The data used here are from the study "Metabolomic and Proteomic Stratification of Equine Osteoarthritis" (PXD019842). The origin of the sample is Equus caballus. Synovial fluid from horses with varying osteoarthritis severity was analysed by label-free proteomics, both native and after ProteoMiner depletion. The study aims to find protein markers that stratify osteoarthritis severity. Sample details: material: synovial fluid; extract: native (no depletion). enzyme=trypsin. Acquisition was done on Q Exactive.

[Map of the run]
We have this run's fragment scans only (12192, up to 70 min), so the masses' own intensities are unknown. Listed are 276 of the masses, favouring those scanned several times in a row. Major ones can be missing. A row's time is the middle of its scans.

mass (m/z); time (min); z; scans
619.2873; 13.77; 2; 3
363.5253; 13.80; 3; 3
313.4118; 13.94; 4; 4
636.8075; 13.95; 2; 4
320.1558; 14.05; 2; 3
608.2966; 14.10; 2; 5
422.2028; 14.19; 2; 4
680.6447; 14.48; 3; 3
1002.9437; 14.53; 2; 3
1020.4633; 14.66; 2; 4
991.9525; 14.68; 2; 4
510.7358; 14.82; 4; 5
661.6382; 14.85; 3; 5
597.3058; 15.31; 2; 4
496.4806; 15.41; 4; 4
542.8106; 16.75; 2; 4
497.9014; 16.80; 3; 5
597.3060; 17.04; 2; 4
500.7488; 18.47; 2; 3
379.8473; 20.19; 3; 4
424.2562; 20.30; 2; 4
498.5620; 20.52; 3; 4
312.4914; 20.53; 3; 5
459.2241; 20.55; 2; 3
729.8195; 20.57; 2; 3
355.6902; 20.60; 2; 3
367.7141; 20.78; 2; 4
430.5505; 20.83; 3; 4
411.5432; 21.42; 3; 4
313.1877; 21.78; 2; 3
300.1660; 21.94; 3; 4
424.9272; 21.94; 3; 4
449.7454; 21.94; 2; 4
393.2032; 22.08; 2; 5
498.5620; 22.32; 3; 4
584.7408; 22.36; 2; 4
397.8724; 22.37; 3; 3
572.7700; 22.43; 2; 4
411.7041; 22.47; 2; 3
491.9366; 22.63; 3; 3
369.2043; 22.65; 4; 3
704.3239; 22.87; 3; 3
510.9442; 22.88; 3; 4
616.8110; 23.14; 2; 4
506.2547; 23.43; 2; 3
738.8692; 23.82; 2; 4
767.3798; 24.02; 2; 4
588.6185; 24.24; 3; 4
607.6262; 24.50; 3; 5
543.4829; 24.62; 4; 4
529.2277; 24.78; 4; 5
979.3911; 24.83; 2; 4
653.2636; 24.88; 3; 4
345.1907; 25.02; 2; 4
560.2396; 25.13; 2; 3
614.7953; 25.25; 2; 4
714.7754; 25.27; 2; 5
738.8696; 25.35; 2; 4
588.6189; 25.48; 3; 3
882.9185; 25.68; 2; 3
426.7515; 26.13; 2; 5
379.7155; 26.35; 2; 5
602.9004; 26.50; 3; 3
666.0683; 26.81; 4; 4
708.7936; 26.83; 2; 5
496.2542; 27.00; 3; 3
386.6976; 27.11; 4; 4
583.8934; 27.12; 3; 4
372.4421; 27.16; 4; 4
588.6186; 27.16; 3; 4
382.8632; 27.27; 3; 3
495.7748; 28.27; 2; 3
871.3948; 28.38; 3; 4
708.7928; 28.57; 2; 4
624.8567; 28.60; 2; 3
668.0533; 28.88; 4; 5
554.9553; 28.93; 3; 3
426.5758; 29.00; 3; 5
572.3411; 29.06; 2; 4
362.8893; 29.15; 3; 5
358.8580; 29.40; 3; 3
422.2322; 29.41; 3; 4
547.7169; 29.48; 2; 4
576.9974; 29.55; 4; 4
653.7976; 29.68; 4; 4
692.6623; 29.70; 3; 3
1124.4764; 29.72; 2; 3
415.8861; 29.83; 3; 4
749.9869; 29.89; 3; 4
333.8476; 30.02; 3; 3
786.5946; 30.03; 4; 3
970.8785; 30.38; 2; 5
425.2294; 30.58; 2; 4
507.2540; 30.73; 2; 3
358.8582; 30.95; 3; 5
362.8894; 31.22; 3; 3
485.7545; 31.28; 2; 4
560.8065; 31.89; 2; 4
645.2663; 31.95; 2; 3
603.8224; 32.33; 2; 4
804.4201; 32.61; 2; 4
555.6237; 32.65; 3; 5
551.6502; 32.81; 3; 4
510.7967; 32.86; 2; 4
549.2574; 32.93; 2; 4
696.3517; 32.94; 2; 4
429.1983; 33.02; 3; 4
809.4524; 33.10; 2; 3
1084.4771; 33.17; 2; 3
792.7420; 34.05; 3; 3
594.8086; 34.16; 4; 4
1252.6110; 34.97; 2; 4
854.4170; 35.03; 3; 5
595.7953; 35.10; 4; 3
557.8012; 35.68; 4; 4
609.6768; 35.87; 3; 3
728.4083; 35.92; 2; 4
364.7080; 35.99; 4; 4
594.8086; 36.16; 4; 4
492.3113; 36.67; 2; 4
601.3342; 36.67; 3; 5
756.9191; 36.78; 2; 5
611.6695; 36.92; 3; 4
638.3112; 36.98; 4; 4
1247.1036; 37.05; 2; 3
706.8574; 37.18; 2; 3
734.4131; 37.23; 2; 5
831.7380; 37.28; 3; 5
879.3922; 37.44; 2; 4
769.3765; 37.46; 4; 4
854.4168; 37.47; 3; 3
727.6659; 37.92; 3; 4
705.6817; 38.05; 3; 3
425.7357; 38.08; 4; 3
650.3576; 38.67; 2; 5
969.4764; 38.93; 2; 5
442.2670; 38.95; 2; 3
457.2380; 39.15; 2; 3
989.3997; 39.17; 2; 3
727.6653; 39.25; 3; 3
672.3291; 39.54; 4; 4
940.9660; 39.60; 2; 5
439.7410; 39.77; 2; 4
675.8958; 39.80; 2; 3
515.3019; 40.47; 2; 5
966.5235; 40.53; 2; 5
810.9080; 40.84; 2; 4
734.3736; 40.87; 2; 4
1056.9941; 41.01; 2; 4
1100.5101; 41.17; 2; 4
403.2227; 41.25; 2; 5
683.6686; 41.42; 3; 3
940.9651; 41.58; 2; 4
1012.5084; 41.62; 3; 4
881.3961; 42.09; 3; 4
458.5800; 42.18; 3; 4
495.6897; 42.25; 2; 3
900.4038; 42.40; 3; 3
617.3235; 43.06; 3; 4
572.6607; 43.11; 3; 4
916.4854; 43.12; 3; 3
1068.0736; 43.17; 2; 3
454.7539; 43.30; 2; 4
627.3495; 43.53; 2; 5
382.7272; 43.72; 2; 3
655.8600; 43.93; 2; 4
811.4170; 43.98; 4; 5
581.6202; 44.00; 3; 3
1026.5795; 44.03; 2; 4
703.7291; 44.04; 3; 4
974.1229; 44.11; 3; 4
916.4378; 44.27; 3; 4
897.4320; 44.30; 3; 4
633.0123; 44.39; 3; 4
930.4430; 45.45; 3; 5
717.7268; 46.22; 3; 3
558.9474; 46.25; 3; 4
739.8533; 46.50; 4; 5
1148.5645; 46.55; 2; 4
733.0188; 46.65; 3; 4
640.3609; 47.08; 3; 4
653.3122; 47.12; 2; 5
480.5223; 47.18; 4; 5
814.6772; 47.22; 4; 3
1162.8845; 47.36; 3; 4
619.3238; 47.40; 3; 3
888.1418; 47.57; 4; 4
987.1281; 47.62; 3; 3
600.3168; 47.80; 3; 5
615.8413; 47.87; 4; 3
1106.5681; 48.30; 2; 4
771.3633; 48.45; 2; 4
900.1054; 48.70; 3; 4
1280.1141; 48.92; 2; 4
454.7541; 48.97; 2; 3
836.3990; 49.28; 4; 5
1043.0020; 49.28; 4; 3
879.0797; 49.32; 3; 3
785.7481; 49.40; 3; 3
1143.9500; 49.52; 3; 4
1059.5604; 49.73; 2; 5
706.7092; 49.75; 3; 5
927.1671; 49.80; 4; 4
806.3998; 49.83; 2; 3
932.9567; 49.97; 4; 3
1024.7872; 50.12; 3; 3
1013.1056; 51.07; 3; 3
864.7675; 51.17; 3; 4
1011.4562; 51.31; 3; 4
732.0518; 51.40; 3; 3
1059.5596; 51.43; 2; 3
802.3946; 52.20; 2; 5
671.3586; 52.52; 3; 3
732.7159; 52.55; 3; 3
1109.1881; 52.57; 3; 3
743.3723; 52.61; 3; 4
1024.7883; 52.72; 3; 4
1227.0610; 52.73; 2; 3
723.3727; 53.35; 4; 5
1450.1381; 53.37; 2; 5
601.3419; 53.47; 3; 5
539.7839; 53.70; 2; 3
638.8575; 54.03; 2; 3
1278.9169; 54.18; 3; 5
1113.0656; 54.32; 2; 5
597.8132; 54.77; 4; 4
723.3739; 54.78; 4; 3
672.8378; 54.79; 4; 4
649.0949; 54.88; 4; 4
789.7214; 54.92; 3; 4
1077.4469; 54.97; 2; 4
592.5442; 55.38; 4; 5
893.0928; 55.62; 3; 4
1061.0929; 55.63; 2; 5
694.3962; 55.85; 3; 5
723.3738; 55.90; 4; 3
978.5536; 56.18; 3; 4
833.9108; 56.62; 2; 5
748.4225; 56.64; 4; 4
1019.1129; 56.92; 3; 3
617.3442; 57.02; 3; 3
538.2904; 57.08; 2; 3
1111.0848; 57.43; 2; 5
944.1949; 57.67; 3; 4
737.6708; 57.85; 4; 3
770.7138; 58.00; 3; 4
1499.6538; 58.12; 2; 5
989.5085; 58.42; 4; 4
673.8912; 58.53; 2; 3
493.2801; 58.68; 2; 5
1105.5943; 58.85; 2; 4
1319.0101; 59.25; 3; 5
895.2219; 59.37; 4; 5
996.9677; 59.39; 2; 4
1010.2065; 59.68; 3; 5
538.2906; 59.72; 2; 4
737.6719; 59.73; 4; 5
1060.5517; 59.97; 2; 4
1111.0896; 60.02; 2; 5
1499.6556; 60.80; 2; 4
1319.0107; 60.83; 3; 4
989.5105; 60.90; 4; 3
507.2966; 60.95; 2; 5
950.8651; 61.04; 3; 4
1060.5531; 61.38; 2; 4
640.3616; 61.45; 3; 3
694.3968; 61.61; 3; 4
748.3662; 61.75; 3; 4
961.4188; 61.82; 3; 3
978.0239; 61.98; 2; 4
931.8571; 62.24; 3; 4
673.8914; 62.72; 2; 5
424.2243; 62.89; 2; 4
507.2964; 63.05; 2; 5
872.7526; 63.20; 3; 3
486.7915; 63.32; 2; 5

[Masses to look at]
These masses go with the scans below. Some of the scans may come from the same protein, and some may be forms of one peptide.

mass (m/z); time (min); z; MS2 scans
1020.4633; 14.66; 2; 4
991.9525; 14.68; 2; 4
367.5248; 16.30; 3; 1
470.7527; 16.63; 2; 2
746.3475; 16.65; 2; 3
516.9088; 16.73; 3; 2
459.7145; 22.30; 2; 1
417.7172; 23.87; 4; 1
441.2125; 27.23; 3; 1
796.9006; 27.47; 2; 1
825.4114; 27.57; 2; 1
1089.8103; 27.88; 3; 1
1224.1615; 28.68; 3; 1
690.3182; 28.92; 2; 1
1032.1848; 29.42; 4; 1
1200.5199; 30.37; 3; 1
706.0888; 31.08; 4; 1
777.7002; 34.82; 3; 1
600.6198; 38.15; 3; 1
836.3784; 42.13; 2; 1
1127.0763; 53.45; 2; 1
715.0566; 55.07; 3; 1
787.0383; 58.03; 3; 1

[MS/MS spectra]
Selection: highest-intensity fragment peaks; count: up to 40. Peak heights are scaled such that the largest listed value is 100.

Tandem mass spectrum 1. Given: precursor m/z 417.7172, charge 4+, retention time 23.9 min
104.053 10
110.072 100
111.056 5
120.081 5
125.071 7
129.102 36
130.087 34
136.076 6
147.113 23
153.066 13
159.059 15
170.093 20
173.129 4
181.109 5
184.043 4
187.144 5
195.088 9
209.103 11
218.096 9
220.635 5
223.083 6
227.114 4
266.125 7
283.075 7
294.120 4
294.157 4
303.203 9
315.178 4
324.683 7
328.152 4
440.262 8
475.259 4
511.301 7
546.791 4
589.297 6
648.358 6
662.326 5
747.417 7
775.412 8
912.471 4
Top candidate: NMASRPYSIHAHGVK
Confidence: 90%
Close rivals: n/a
Assigned peaks: {"y1": 147.113, "y3": 303.203, "y4": 440.262, "y4^2+": 220.635, "y5": 511.301, "y6": 648.358, "y6^2+": 324.683, "y1-H2O": 129.102, "y1-NH3": 130.087, "a2": 218.096, "internal HA-CO": 181.109, "internal HG": 195.088, "internal HA": 209.103, "internal AHG": 266.125, "internal HGV": 294.157, "internal ASR": 315.178, "M immonium": 104.053, "H immonium": 110.072, "Y immonium": 136.076}

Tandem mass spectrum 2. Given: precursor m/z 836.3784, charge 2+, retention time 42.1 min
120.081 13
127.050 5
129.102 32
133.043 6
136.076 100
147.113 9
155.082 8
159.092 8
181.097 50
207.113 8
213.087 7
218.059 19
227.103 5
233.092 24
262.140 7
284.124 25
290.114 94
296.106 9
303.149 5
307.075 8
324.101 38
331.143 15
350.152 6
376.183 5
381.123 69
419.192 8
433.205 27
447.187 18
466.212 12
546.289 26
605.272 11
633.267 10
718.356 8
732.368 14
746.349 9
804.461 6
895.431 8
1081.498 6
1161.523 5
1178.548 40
Top candidate: YC(cam)GLPGEYWLGNDK
Confidence: 99%
Close rivals: n/a
Assigned peaks: {"y1": 147.113, "y2": 262.140, "y3": 376.183, "y4": 433.205, "y5": 546.289, "y6": 732.368, "y7": 895.431, "y9": 1081.498, "y10": 1178.548, "b2": 324.101, "b3": 381.123, "y1-H2O": 129.102, "y10-NH3": 1161.523, "a2": 296.106, "internal PG": 155.082, "internal C(cam)G": 218.059, "internal PGE": 284.124, "internal C(cam)GL": 331.143, "internal YW": 350.152, "internal PGEY": 447.187, "internal PGEYW": 633.267, "internal PGEYWL": 746.349, "C(cam) immonium": 133.043, "Y immonium": 136.076, "W immonium": 159.092}

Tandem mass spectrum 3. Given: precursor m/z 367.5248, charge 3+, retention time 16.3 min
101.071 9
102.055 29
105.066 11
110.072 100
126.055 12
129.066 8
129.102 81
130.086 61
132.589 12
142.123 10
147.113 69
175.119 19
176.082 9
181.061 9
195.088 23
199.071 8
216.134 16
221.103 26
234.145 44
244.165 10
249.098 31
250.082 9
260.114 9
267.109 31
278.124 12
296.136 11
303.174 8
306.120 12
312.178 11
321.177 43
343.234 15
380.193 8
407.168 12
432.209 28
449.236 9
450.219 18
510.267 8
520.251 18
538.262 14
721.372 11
Top candidate: IEHGTIESSK
Confidence: 99%
Close rivals: n/a
Assigned peaks: {"y1": 147.113, "y2": 234.145, "y3": 321.177, "y4": 450.219, "y7": 721.372, "b3": 380.193, "b5": 538.262, "y1-H2O": 129.102, "y1-NH3": 130.086, "y2-H2O": 216.134, "y4-H2O": 432.209, "b5-H2O": 520.251, "a5": 510.267, "internal HG": 195.088, "internal EH-H2O": 249.098, "internal EH": 267.109, "internal HGT-H2O": 278.124, "internal HGT": 296.136, "E immonium": 102.055, "H immonium": 110.072}

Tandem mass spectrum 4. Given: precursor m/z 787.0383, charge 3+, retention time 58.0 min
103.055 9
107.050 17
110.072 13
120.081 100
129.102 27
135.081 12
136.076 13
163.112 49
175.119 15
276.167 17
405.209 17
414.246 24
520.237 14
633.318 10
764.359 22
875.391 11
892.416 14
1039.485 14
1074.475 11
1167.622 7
Top candidate: VKDMENLEDVFFQMLDETR
Confidence: 98%
Close rivals: n/a
Assigned peaks: {"y1": 175.119, "y2": 276.167, "y3": 405.209, "y4": 520.237, "y5": 633.318, "y6": 764.359, "y7": 892.416, "y8": 1039.485, "b9": 1074.475, "y7-NH3": 875.391, "F immonium": 120.081}

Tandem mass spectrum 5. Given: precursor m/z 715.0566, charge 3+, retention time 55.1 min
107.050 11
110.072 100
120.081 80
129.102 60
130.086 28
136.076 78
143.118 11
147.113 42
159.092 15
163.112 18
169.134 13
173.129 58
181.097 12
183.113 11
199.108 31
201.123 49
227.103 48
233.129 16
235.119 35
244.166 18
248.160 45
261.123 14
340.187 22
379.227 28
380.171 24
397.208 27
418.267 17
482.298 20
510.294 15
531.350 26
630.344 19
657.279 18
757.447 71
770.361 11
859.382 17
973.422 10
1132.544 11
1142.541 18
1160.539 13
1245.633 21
Top candidate: LSISGTYDLTSILPELGITK, carrying a sodium ion in place of a proton (+21.982 Da) at an undetermined site
Confidence: 40%
Close rivals: n/a
Assigned peaks: {"y1": 147.113, "y2": 248.160, "y4": 418.267, "y5": 531.350, "y7": 757.447, "y7^2+": 379.227, "b2": 201.123, "b8": 859.382, "b11": 1160.539, "y1-H2O": 129.102, "y1-NH3": 130.086, "b2-H2O": 183.113, "b11-H2O": 1142.541, "a2": 173.129, "a11": 1132.544, "internal PE-CO": 199.108, "internal PE": 227.103, "internal LPE": 340.187, "internal PELG": 397.208, "internal PELGI": 510.294, "Y immonium": 136.076}

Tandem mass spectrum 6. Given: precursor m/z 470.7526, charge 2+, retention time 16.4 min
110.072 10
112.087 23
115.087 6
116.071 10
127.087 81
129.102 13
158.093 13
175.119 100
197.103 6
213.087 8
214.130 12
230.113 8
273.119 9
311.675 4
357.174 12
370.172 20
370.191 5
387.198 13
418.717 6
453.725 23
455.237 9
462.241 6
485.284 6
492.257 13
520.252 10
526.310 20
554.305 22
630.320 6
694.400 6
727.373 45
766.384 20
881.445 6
Top candidate: (cam)-RPSGVPDR
Confidence: 90%
Close rivals: n/a
Assigned peaks: {"y1": 175.119, "y3": 387.198, "y6": 630.320, "y7": 727.373, "b1": 214.130, "b4": 455.237, "b5": 554.305, "b7": 766.384, "y1-NH3": 158.093, "y2-NH3": 273.119, "y3-NH3": 370.172, "a5": 526.310, "precursor-NH3^2+": 462.241, "internal PD": 213.087, "R-NH3 immonium": 112.087}

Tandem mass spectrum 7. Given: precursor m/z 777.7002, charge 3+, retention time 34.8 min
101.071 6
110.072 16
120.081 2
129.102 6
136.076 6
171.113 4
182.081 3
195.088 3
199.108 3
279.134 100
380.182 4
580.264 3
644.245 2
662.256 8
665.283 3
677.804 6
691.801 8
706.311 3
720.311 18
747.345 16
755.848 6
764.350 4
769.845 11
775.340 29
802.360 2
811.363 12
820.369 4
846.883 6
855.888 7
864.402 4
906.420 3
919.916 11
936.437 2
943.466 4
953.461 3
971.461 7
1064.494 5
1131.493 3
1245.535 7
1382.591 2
Top candidate: REEC(cam)SIPVC(cam)GGHGVTAQLTPY
Confidence: 99%
Close rivals: n/a
Assigned peaks: {"y1": 182.081, "y2": 279.134, "y3": 380.182, "b5": 662.256, "b6": 775.340, "b8": 971.461, "b9": 1131.493, "b11": 1245.535, "b12": 1382.591, "b12^2+": 691.801, "b13^2+": 720.311, "b14^2+": 769.845, "b15^2+": 820.369, "b16^2+": 855.888, "b17^2+": 919.916, "b5-H2O": 644.245, "b15-H2O^2+": 811.363, "b16-H2O^2+": 846.883, "a6": 747.345, "a8": 943.466, "internal TP-CO": 171.113, "internal GH": 195.088, "internal TP": 199.108, "Q immonium": 101.071, "H immonium": 110.072, "Y immonium": 136.076}

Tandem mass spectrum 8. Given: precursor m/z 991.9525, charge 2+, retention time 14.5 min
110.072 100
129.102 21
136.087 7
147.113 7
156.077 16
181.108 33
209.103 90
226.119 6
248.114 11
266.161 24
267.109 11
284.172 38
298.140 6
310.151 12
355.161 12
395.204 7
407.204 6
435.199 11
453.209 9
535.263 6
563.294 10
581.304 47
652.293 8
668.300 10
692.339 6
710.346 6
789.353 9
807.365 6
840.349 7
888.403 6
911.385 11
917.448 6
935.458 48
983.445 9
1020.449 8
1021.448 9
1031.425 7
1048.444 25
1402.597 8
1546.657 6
Top candidate: HATKDDNEHPQEPAEHK
Confidence: 99%
Close rivals: n/a
Assigned peaks: {"y1": 147.113, "y2": 284.172, "y5": 581.304, "y6": 710.346, "y8": 935.458, "b2": 209.103, "b3": 310.151, "b6": 668.300, "b8": 911.385, "b9": 1048.444, "b12": 1402.597, "y1-H2O": 129.102, "y2-H2O": 266.161, "y3-H2O": 395.204, "y5-H2O": 563.294, "y6-H2O": 692.339, "y8-H2O": 917.448, "b5-H2O": 535.263, "b9-NH3": 1031.425, "a2": 181.108, "a9": 1020.449, "precursor-NH3^2+": 983.445, "internal PQ": 226.119, "internal EH": 267.109, "internal EPA": 298.140, "internal PQE": 355.161, "internal PAEH": 435.199, "internal PQEPAE": 652.293, "H immonium": 110.072, "a9 13C": 1021.448}

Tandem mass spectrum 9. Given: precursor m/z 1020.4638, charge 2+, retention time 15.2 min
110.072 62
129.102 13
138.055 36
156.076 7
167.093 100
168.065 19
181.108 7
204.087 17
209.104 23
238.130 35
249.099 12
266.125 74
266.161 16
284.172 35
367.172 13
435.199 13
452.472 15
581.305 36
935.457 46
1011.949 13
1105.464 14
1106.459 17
Top candidate: H(cam)ATKDDNEHPQEPAEHK
Confidence: 20%
Close rivals: (cam)-HATKDDNEHPQEPAEHK - 15%
Assigned peaks, assuming the first: {"y2": 284.172, "y5": 581.305, "y8": 935.457, "b2": 266.125, "b3": 367.172, "b9": 1105.464, "y1-H2O": 129.102, "y2-H2O": 266.161, "a1": 167.093, "a2": 238.130, "precursor-NH3^2+": 1011.949, "internal PAEH": 435.199, "H immonium": 110.072, "b9 13C": 1106.459}

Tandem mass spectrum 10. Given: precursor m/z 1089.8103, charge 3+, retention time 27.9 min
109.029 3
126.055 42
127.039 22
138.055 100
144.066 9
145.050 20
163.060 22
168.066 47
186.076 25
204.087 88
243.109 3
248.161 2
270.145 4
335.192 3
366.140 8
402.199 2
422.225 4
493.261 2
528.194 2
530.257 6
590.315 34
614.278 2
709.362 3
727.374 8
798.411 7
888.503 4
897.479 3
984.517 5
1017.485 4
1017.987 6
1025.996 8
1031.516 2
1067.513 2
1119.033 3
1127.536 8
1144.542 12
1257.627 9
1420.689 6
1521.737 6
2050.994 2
Top candidate: none found

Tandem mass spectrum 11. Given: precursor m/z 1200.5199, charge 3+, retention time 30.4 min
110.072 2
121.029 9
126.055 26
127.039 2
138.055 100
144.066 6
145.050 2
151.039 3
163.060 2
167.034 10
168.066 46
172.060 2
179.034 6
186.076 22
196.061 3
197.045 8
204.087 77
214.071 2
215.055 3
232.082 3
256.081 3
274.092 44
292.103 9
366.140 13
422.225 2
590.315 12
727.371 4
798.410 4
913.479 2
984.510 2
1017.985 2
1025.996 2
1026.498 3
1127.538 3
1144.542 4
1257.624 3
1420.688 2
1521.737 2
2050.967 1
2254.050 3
Top candidate: SSLN(HexNAc3Hex4NeuAc1)QTYIC(cam)SVAHPASSTK
Confidence: 90%
Close rivals: n/a
Assigned peaks: {"y4": 422.225, "y6": 590.315, "y7": 727.371, "y8": 798.410, "y10": 984.510, "y11": 1144.542, "y12": 1257.624, "y13": 1420.688, "y14": 1521.737, "HexNAc fragment": 138.055, "HexNAc fragment": 144.066, "HexNAc-2H2O": 168.066, "HexNAc-H2O": 186.076, "HexNAc": 204.087, "NeuAc-H2O": 274.092, "NeuAc": 292.103, "HexHexNAc": 366.140, "Y0^2+": 1025.996, "Y1^2+": 1127.538, "Y1": 2254.050, "H immonium": 110.072, "Y0^2+ 13C": 1026.498}

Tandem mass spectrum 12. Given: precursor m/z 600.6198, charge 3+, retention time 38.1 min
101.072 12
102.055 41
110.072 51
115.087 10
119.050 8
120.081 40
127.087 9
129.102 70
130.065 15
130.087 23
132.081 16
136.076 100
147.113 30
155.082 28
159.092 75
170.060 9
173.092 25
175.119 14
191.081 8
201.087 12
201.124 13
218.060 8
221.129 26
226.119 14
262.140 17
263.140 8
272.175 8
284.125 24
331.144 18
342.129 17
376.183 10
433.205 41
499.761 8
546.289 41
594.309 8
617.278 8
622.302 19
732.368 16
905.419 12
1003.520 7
Relative to scan 2, this peptide measures about 128.10 Da heavier. The peaks in common include scan 2's y1, y2, y3, y4, y5 and y6.
Top candidate: KYC(cam)GLPGEYWLGNDK
Confidence: 99%
Close rivals: n/a
Assigned peaks: {"y1": 147.113, "y2": 262.140, "y3": 376.183, "y4": 433.205, "y5": 546.289, "y6": 732.368, "b5": 622.302, "b8": 905.419, "y1-H2O": 129.102, "y1-NH3": 130.087, "a5": 594.309, "internal PG-CO": 127.087, "internal PG": 155.082, "internal C(cam)G": 218.060, "internal PGE": 284.125, "internal C(cam)GL": 331.144, "E immonium": 102.055, "Y immonium": 136.076, "W immonium": 159.092}

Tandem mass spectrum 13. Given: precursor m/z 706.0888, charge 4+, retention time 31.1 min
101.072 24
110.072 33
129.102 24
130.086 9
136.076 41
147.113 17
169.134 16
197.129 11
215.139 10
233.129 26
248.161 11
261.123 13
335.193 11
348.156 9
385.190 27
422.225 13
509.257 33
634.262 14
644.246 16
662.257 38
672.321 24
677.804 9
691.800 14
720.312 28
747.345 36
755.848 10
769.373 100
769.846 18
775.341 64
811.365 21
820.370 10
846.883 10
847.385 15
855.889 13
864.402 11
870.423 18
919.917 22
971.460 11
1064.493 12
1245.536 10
Relative to scan 7, this peptide measures about 490.25 Da heavier. The peaks in common include that scan's b8, b11, b12^2+, b13^2+, b14^2+, b15^2+, b16^2+ and b17^2+. Moved by the same mass: that scan's y1 to 672.321 (y6 here), y2 to 769.373 (y7 here), y3 to 870.423 (y8 here).
Top candidate: REEC(cam)SIPVC(cam)GGHGVTAQLTPYSSSTK
Confidence: 99%
Close rivals: n/a
Assigned peaks: {"y1": 147.113, "y2": 248.161, "y3": 335.193, "y4": 422.225, "y5": 509.257, "y6": 672.321, "y7": 769.373, "y7^2+": 385.190, "y8": 870.423, "b5": 662.257, "b6": 775.341, "b8": 971.460, "b11": 1245.536, "b12^2+": 691.800, "b13^2+": 720.312, "b14^2+": 769.846, "b15^2+": 820.370, "b16^2+": 855.889, "b17^2+": 919.917, "y1-H2O": 129.102, "y1-NH3": 130.086, "b5-H2O": 644.246, "b15-H2O^2+": 811.365, "b16-H2O^2+": 846.883, "a5": 634.262, "a6": 747.345, "internal PV-CO": 169.134, "internal PV": 197.129, "internal LT": 215.139, "internal PY-CO": 233.129, "internal PY": 261.123, "internal PYS": 348.156, "Q immonium": 101.072, "H immonium": 110.072, "Y immonium": 136.076, "b16-H2O^2+ 13C": 847.385}

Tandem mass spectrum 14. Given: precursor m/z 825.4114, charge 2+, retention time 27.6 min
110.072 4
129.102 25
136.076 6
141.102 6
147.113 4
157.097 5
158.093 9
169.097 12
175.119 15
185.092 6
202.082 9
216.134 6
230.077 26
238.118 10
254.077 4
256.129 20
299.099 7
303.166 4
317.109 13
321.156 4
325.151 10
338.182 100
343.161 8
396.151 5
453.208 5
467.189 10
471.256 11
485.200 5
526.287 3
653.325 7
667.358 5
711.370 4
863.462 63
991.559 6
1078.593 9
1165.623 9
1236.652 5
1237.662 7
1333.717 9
Top candidate: (cam)-GDSPASSKPISIDYR
Confidence: 70%
Close rivals: n/a
Assigned peaks: {"y1": 175.119, "y2": 338.182, "y3": 453.208, "y5": 653.325, "y7": 863.462, "y8": 991.559, "y9": 1078.593, "y10": 1165.623, "y11": 1236.652, "y12": 1333.717, "y12^2+": 667.358, "b2": 230.077, "b3": 317.109, "b5": 485.200, "y1-NH3": 158.093, "y2-NH3": 321.156, "b3-H2O": 299.099, "b4-H2O": 396.151, "b5-H2O": 467.189, "a2": 202.082, "internal PA-CO": 141.102, "internal SP-CO": 157.097, "internal PA": 169.097, "internal SP": 185.092, "internal SK": 216.134, "internal SPA-H2O": 238.118, "internal SPA": 256.129, "internal SSK": 303.166, "internal SPAS": 343.161, "internal PASSK": 471.256, "internal PISID": 526.287, "Y immonium": 136.076, "y11 13C": 1237.662}

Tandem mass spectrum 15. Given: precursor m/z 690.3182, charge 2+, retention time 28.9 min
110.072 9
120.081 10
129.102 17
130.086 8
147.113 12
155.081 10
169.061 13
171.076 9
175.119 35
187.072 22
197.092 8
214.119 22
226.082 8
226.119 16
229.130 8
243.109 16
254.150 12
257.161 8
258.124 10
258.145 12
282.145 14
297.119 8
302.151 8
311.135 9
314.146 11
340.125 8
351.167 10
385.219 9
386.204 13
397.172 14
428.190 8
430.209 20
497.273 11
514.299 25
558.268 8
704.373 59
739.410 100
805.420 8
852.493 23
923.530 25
Top candidate: EGLDC(cam)TPGFQQK
Confidence: 90%
Close rivals: n/a
Assigned peaks: {"y1": 147.113, "y6": 704.373, "y7": 805.420, "b2": 187.072, "y1-H2O": 129.102, "y1-NH3": 130.086, "y2-H2O": 257.161, "y2-NH3": 258.145, "y3-H2O": 385.219, "y3-NH3": 386.204, "b2-H2O": 169.061, "b3-H2O": 282.145, "b4-H2O": 397.172, "internal PGF": 302.151, "internal PGFQ": 430.209, "internal PGFQQ": 558.268, "F immonium": 120.081}

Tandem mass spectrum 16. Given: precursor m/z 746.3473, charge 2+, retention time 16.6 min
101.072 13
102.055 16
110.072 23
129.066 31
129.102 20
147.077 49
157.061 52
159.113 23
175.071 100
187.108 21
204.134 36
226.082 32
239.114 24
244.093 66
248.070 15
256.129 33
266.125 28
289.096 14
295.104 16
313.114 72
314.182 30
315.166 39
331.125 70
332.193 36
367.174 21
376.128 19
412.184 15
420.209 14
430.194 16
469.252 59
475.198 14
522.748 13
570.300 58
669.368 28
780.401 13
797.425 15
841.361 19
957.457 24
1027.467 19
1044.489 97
Top candidate: SSSSVSC(cam)QVTHQGK
Confidence: 99%
Close rivals: n/a
Assigned peaks: {"y2": 204.134, "y3": 332.193, "y4": 469.252, "y5": 570.300, "y6": 669.368, "y7": 797.425, "y8": 957.457, "y9": 1044.489, "y9^2+": 522.748, "b2": 175.071, "y1-H2O": 129.102, "y2-NH3": 187.108, "y3-H2O": 314.182, "y3-NH3": 315.166, "y7-NH3": 780.401, "y9-NH3": 1027.467, "b2-H2O": 157.061, "b3-H2O": 244.093, "b4-H2O": 331.125, "b5-H2O": 430.194, "a2": 147.077, "internal TH": 239.114, "internal SC(cam)": 248.070, "internal HQ": 266.125, "internal C(cam)Q": 289.096, "internal THQ": 367.174, "internal SC(cam)Q": 376.128, "internal VSC(cam)Q": 475.198, "Q immonium": 101.072, "H immonium": 110.072}

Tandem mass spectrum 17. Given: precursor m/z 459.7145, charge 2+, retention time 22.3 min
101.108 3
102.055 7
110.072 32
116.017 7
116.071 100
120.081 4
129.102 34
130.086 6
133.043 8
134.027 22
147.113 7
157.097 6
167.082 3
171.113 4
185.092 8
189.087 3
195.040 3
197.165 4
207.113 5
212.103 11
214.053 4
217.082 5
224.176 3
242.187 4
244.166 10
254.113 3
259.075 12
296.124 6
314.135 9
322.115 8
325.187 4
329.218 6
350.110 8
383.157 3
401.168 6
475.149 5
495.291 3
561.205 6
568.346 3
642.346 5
Top candidate: no confident match

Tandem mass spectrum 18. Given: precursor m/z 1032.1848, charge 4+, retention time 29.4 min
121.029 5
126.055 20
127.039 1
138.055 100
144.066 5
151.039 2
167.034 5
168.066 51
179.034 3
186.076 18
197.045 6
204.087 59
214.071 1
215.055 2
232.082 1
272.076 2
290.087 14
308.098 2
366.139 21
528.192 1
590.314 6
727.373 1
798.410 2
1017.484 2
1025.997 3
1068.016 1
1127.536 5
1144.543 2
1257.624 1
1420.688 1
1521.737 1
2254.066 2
Top candidate: SSLN(HexNAc4Hex4NeuGc2)QTYIC(cam)SVAHPASSTK
Confidence: 90%
Close rivals: n/a
Assigned peaks: {"y6": 590.314, "y7": 727.373, "y8": 798.410, "y11": 1144.543, "y12": 1257.624, "y13": 1420.688, "y14": 1521.737, "HexNAc fragment": 138.055, "HexNAc fragment": 144.066, "HexNAc-2H2O": 168.066, "HexNAc-H2O": 186.076, "HexNAc": 204.087, "NeuGc-H2O": 290.087, "NeuGc": 308.098, "HexHexNAc": 366.139, "Hex2HexNAc": 528.192, "Y0^2+": 1025.997, "Y1": 2254.066}

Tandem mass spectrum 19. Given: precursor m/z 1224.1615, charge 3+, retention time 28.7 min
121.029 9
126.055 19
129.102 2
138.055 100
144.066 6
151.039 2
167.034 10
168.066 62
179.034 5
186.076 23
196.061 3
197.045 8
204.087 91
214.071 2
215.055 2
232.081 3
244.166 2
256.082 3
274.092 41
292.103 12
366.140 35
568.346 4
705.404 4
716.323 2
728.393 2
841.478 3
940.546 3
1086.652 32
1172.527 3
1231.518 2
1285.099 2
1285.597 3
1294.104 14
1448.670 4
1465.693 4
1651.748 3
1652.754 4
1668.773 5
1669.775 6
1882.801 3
Top candidate: not identified

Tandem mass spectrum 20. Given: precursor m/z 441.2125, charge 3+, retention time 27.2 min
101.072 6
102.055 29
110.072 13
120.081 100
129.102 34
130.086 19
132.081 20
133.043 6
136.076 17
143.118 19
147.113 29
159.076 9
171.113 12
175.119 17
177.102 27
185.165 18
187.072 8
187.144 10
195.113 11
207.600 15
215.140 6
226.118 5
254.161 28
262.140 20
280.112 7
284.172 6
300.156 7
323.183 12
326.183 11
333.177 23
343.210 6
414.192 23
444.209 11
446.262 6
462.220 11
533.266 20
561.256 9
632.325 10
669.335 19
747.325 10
Top candidate: RPC(cam)FEGLEADK
Confidence: 99%
Close rivals: n/a
Assigned peaks: {"y1": 147.113, "y2": 262.140, "y3": 333.177, "y4": 462.220, "y6": 632.325, "b2": 254.161, "b3": 414.192, "b3^2+": 207.600, "b4": 561.256, "b6": 747.325, "y1-H2O": 129.102, "y1-NH3": 130.086, "y4-H2O": 444.209, "a4": 533.266, "internal GL-CO": 143.118, "internal EG-CO": 159.076, "internal GL": 171.113, "internal EG": 187.072, "internal EGL": 300.156, "E immonium": 102.055, "F immonium": 120.081, "C(cam) immonium": 133.043}

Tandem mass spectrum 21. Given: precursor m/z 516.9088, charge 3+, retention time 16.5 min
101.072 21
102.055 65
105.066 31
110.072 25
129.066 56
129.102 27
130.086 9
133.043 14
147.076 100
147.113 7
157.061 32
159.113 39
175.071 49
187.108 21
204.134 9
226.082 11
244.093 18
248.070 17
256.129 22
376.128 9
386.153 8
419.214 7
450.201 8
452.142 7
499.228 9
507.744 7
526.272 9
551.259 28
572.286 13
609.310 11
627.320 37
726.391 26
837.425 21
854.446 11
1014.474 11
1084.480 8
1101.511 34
Against scan 16, this peptide measures about 57.02 Da heavier. Shared peaks include that scan's b2 and y2. Moved by the same mass: scan 16's y4 to 526.272, y5 to 627.320, y6 to 726.391, y7 to 854.446, y8 to 1014.474.
Top candidate: SSSSVSC(cam)QVTH(cam)QGK
Confidence: 75%
Close rivals: n/a
Assigned peaks: {"y1": 147.113, "y2": 204.134, "y4": 526.272, "y5": 627.320, "y6": 726.391, "y7": 854.446, "y8": 1014.474, "y8^2+": 507.744, "y9": 1101.511, "y9^2+": 551.259, "b2": 175.071, "y1-H2O": 129.102, "y1-NH3": 130.086, "y2-NH3": 187.108, "y5-H2O": 609.310, "y7-NH3": 837.425, "y7-NH3^2+": 419.214, "y8-NH3^2+": 499.228, "y9-NH3": 1084.480, "b2-H2O": 157.061, "b3-H2O": 244.093, "a2": 147.076, "internal SC(cam)": 248.070, "internal SC(cam)Q": 376.128, "Q immonium": 101.072, "H immonium": 110.072, "C(cam) immonium": 133.043}

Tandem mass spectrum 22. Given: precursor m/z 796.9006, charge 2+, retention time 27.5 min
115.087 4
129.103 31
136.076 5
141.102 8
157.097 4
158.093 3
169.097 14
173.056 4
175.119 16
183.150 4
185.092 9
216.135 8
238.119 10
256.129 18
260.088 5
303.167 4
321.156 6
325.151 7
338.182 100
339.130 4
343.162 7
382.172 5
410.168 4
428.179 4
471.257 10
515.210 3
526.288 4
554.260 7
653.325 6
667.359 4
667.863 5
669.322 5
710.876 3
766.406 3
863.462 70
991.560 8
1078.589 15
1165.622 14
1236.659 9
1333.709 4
Top candidate: GDSPASSKPISIDYR
Confidence: 99%
Close rivals: n/a
Assigned peaks: {"y1": 175.119, "y2": 338.182, "y5": 653.325, "y6": 766.406, "y7": 863.462, "y8": 991.560, "y9": 1078.589, "y10": 1165.622, "y11": 1236.659, "y12": 1333.709, "y12^2+": 667.359, "y13^2+": 710.876, "b2": 173.056, "b3": 260.088, "b5": 428.179, "b6": 515.210, "y1-NH3": 158.093, "y2-NH3": 321.156, "b4-H2O": 339.130, "b5-H2O": 410.168, "internal PA-CO": 141.102, "internal SP-CO": 157.097, "internal PA": 169.097, "internal SP": 185.092, "internal SK": 216.135, "internal SPA-H2O": 238.119, "internal SPA": 256.129, "internal SSK": 303.167, "internal SPAS": 343.162, "internal PASSK": 471.257, "internal PISID": 526.288, "Y immonium": 136.076, "y12^2+ 13C": 667.863}

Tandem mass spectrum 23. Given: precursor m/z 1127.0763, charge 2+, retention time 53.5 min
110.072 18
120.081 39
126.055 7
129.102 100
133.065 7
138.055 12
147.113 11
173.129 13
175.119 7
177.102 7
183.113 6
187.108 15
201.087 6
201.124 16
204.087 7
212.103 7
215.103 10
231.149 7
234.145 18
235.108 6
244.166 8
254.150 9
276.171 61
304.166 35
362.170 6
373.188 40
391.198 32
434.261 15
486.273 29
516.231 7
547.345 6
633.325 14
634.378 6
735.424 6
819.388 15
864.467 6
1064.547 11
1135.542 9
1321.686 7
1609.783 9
Top candidate: (cam)-VFSLEADLSGIAEETSLTVSK
Confidence: 75%
Close rivals: n/a
Assigned peaks: {"y1": 147.113, "y2": 234.145, "y4": 434.261, "y5": 547.345, "y6": 634.378, "y7": 735.424, "y8": 864.467, "y10": 1064.547, "y13": 1321.686, "b2": 304.166, "b3": 391.198, "b5": 633.325, "b7": 819.388, "b3-H2O": 373.188, "b4-H2O": 486.273, "a1": 129.102, "a2": 276.171, "internal SL-CO": 173.129, "internal SL-H2O": 183.113, "internal VS": 187.108, "internal EA": 201.087, "internal SL": 201.124, "internal FS": 235.108, "F immonium": 120.081}

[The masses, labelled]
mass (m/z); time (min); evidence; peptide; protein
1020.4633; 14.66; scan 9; H(cam)ATKDDNEHPQEPAEHK (only a guess); SERPINA1, if the peptide is right
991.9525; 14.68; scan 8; HATKDDNEHPQEPAEHK; SERPINA1
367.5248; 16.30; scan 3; IEHGTIESSK; CFH
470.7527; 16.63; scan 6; (cam)-RPSGVPDR; a variant or close relative of IGL
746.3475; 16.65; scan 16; SSSSVSC(cam)QVTHQGK; IGL
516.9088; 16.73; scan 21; SSSSVSC(cam)QVTH(cam)QGK (uncertain); IGL, if the peptide is right
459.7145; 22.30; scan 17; unlabelled; -
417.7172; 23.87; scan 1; NMASRPYSIHAHGVK; Ceruloplasmin (F6PQ46)
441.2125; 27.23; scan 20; RPC(cam)FEGLEADK; AFM
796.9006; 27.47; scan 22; GDSPASSKPISIDYR; FN1
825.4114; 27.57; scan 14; (cam)-GDSPASSKPISIDYR (uncertain); FN1, if the peptide is right
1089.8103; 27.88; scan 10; unlabelled; -
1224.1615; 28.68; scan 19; unlabelled; -
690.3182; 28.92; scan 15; EGLDC(cam)TPGFQQK; CDH13
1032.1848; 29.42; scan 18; SSLN(HexNAc4Hex4NeuGc2)QTYIC(cam)SVAHPASSTK; IGHM
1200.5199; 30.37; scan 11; SSLN(HexNAc3Hex4NeuAc1)QTYIC(cam)SVAHPASSTK; IGHM
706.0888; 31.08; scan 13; REEC(cam)SIPVC(cam)GGHGVTAQLTPYSSSTK; Prothrombin (F7BFJ1)
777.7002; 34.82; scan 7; REEC(cam)SIPVC(cam)GGHGVTAQLTPY; Prothrombin (F7BFJ1)
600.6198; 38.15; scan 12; KYC(cam)GLPGEYWLGNDK; FGB
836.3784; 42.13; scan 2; YC(cam)GLPGEYWLGNDK; FGB
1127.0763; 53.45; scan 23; (cam)-VFSLEADLSGIAEETSLTVSK (uncertain); SERPINA1, if the peptide is right
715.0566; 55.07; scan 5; LSISGTYDLTSILPELGITK + a sodium ion in place of a proton (+21.982 Da) (site open) (only a guess); a variant or close relative of SERPINA1, if the peptide is right
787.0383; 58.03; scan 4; VKDMENLEDVFFQMLDETR; CFB

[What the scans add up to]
- Scans 2 and 12: 2 peptides of Fibrinogen beta chain (FGB, F6PH38). These scans cover residues 318-332 of its 495 residues.
- Scans 6 and 16: 2 peptides of Immmunoglobulin lambda light chain variable region (IGL, A0A0A1E981) or of its close relatives. Scan 21 may belong here too.
- Scans 7 and 13: 2 peptides of Prothrombin (F2, F7BFJ1). These scans cover residues 179-204 of its 622 residues.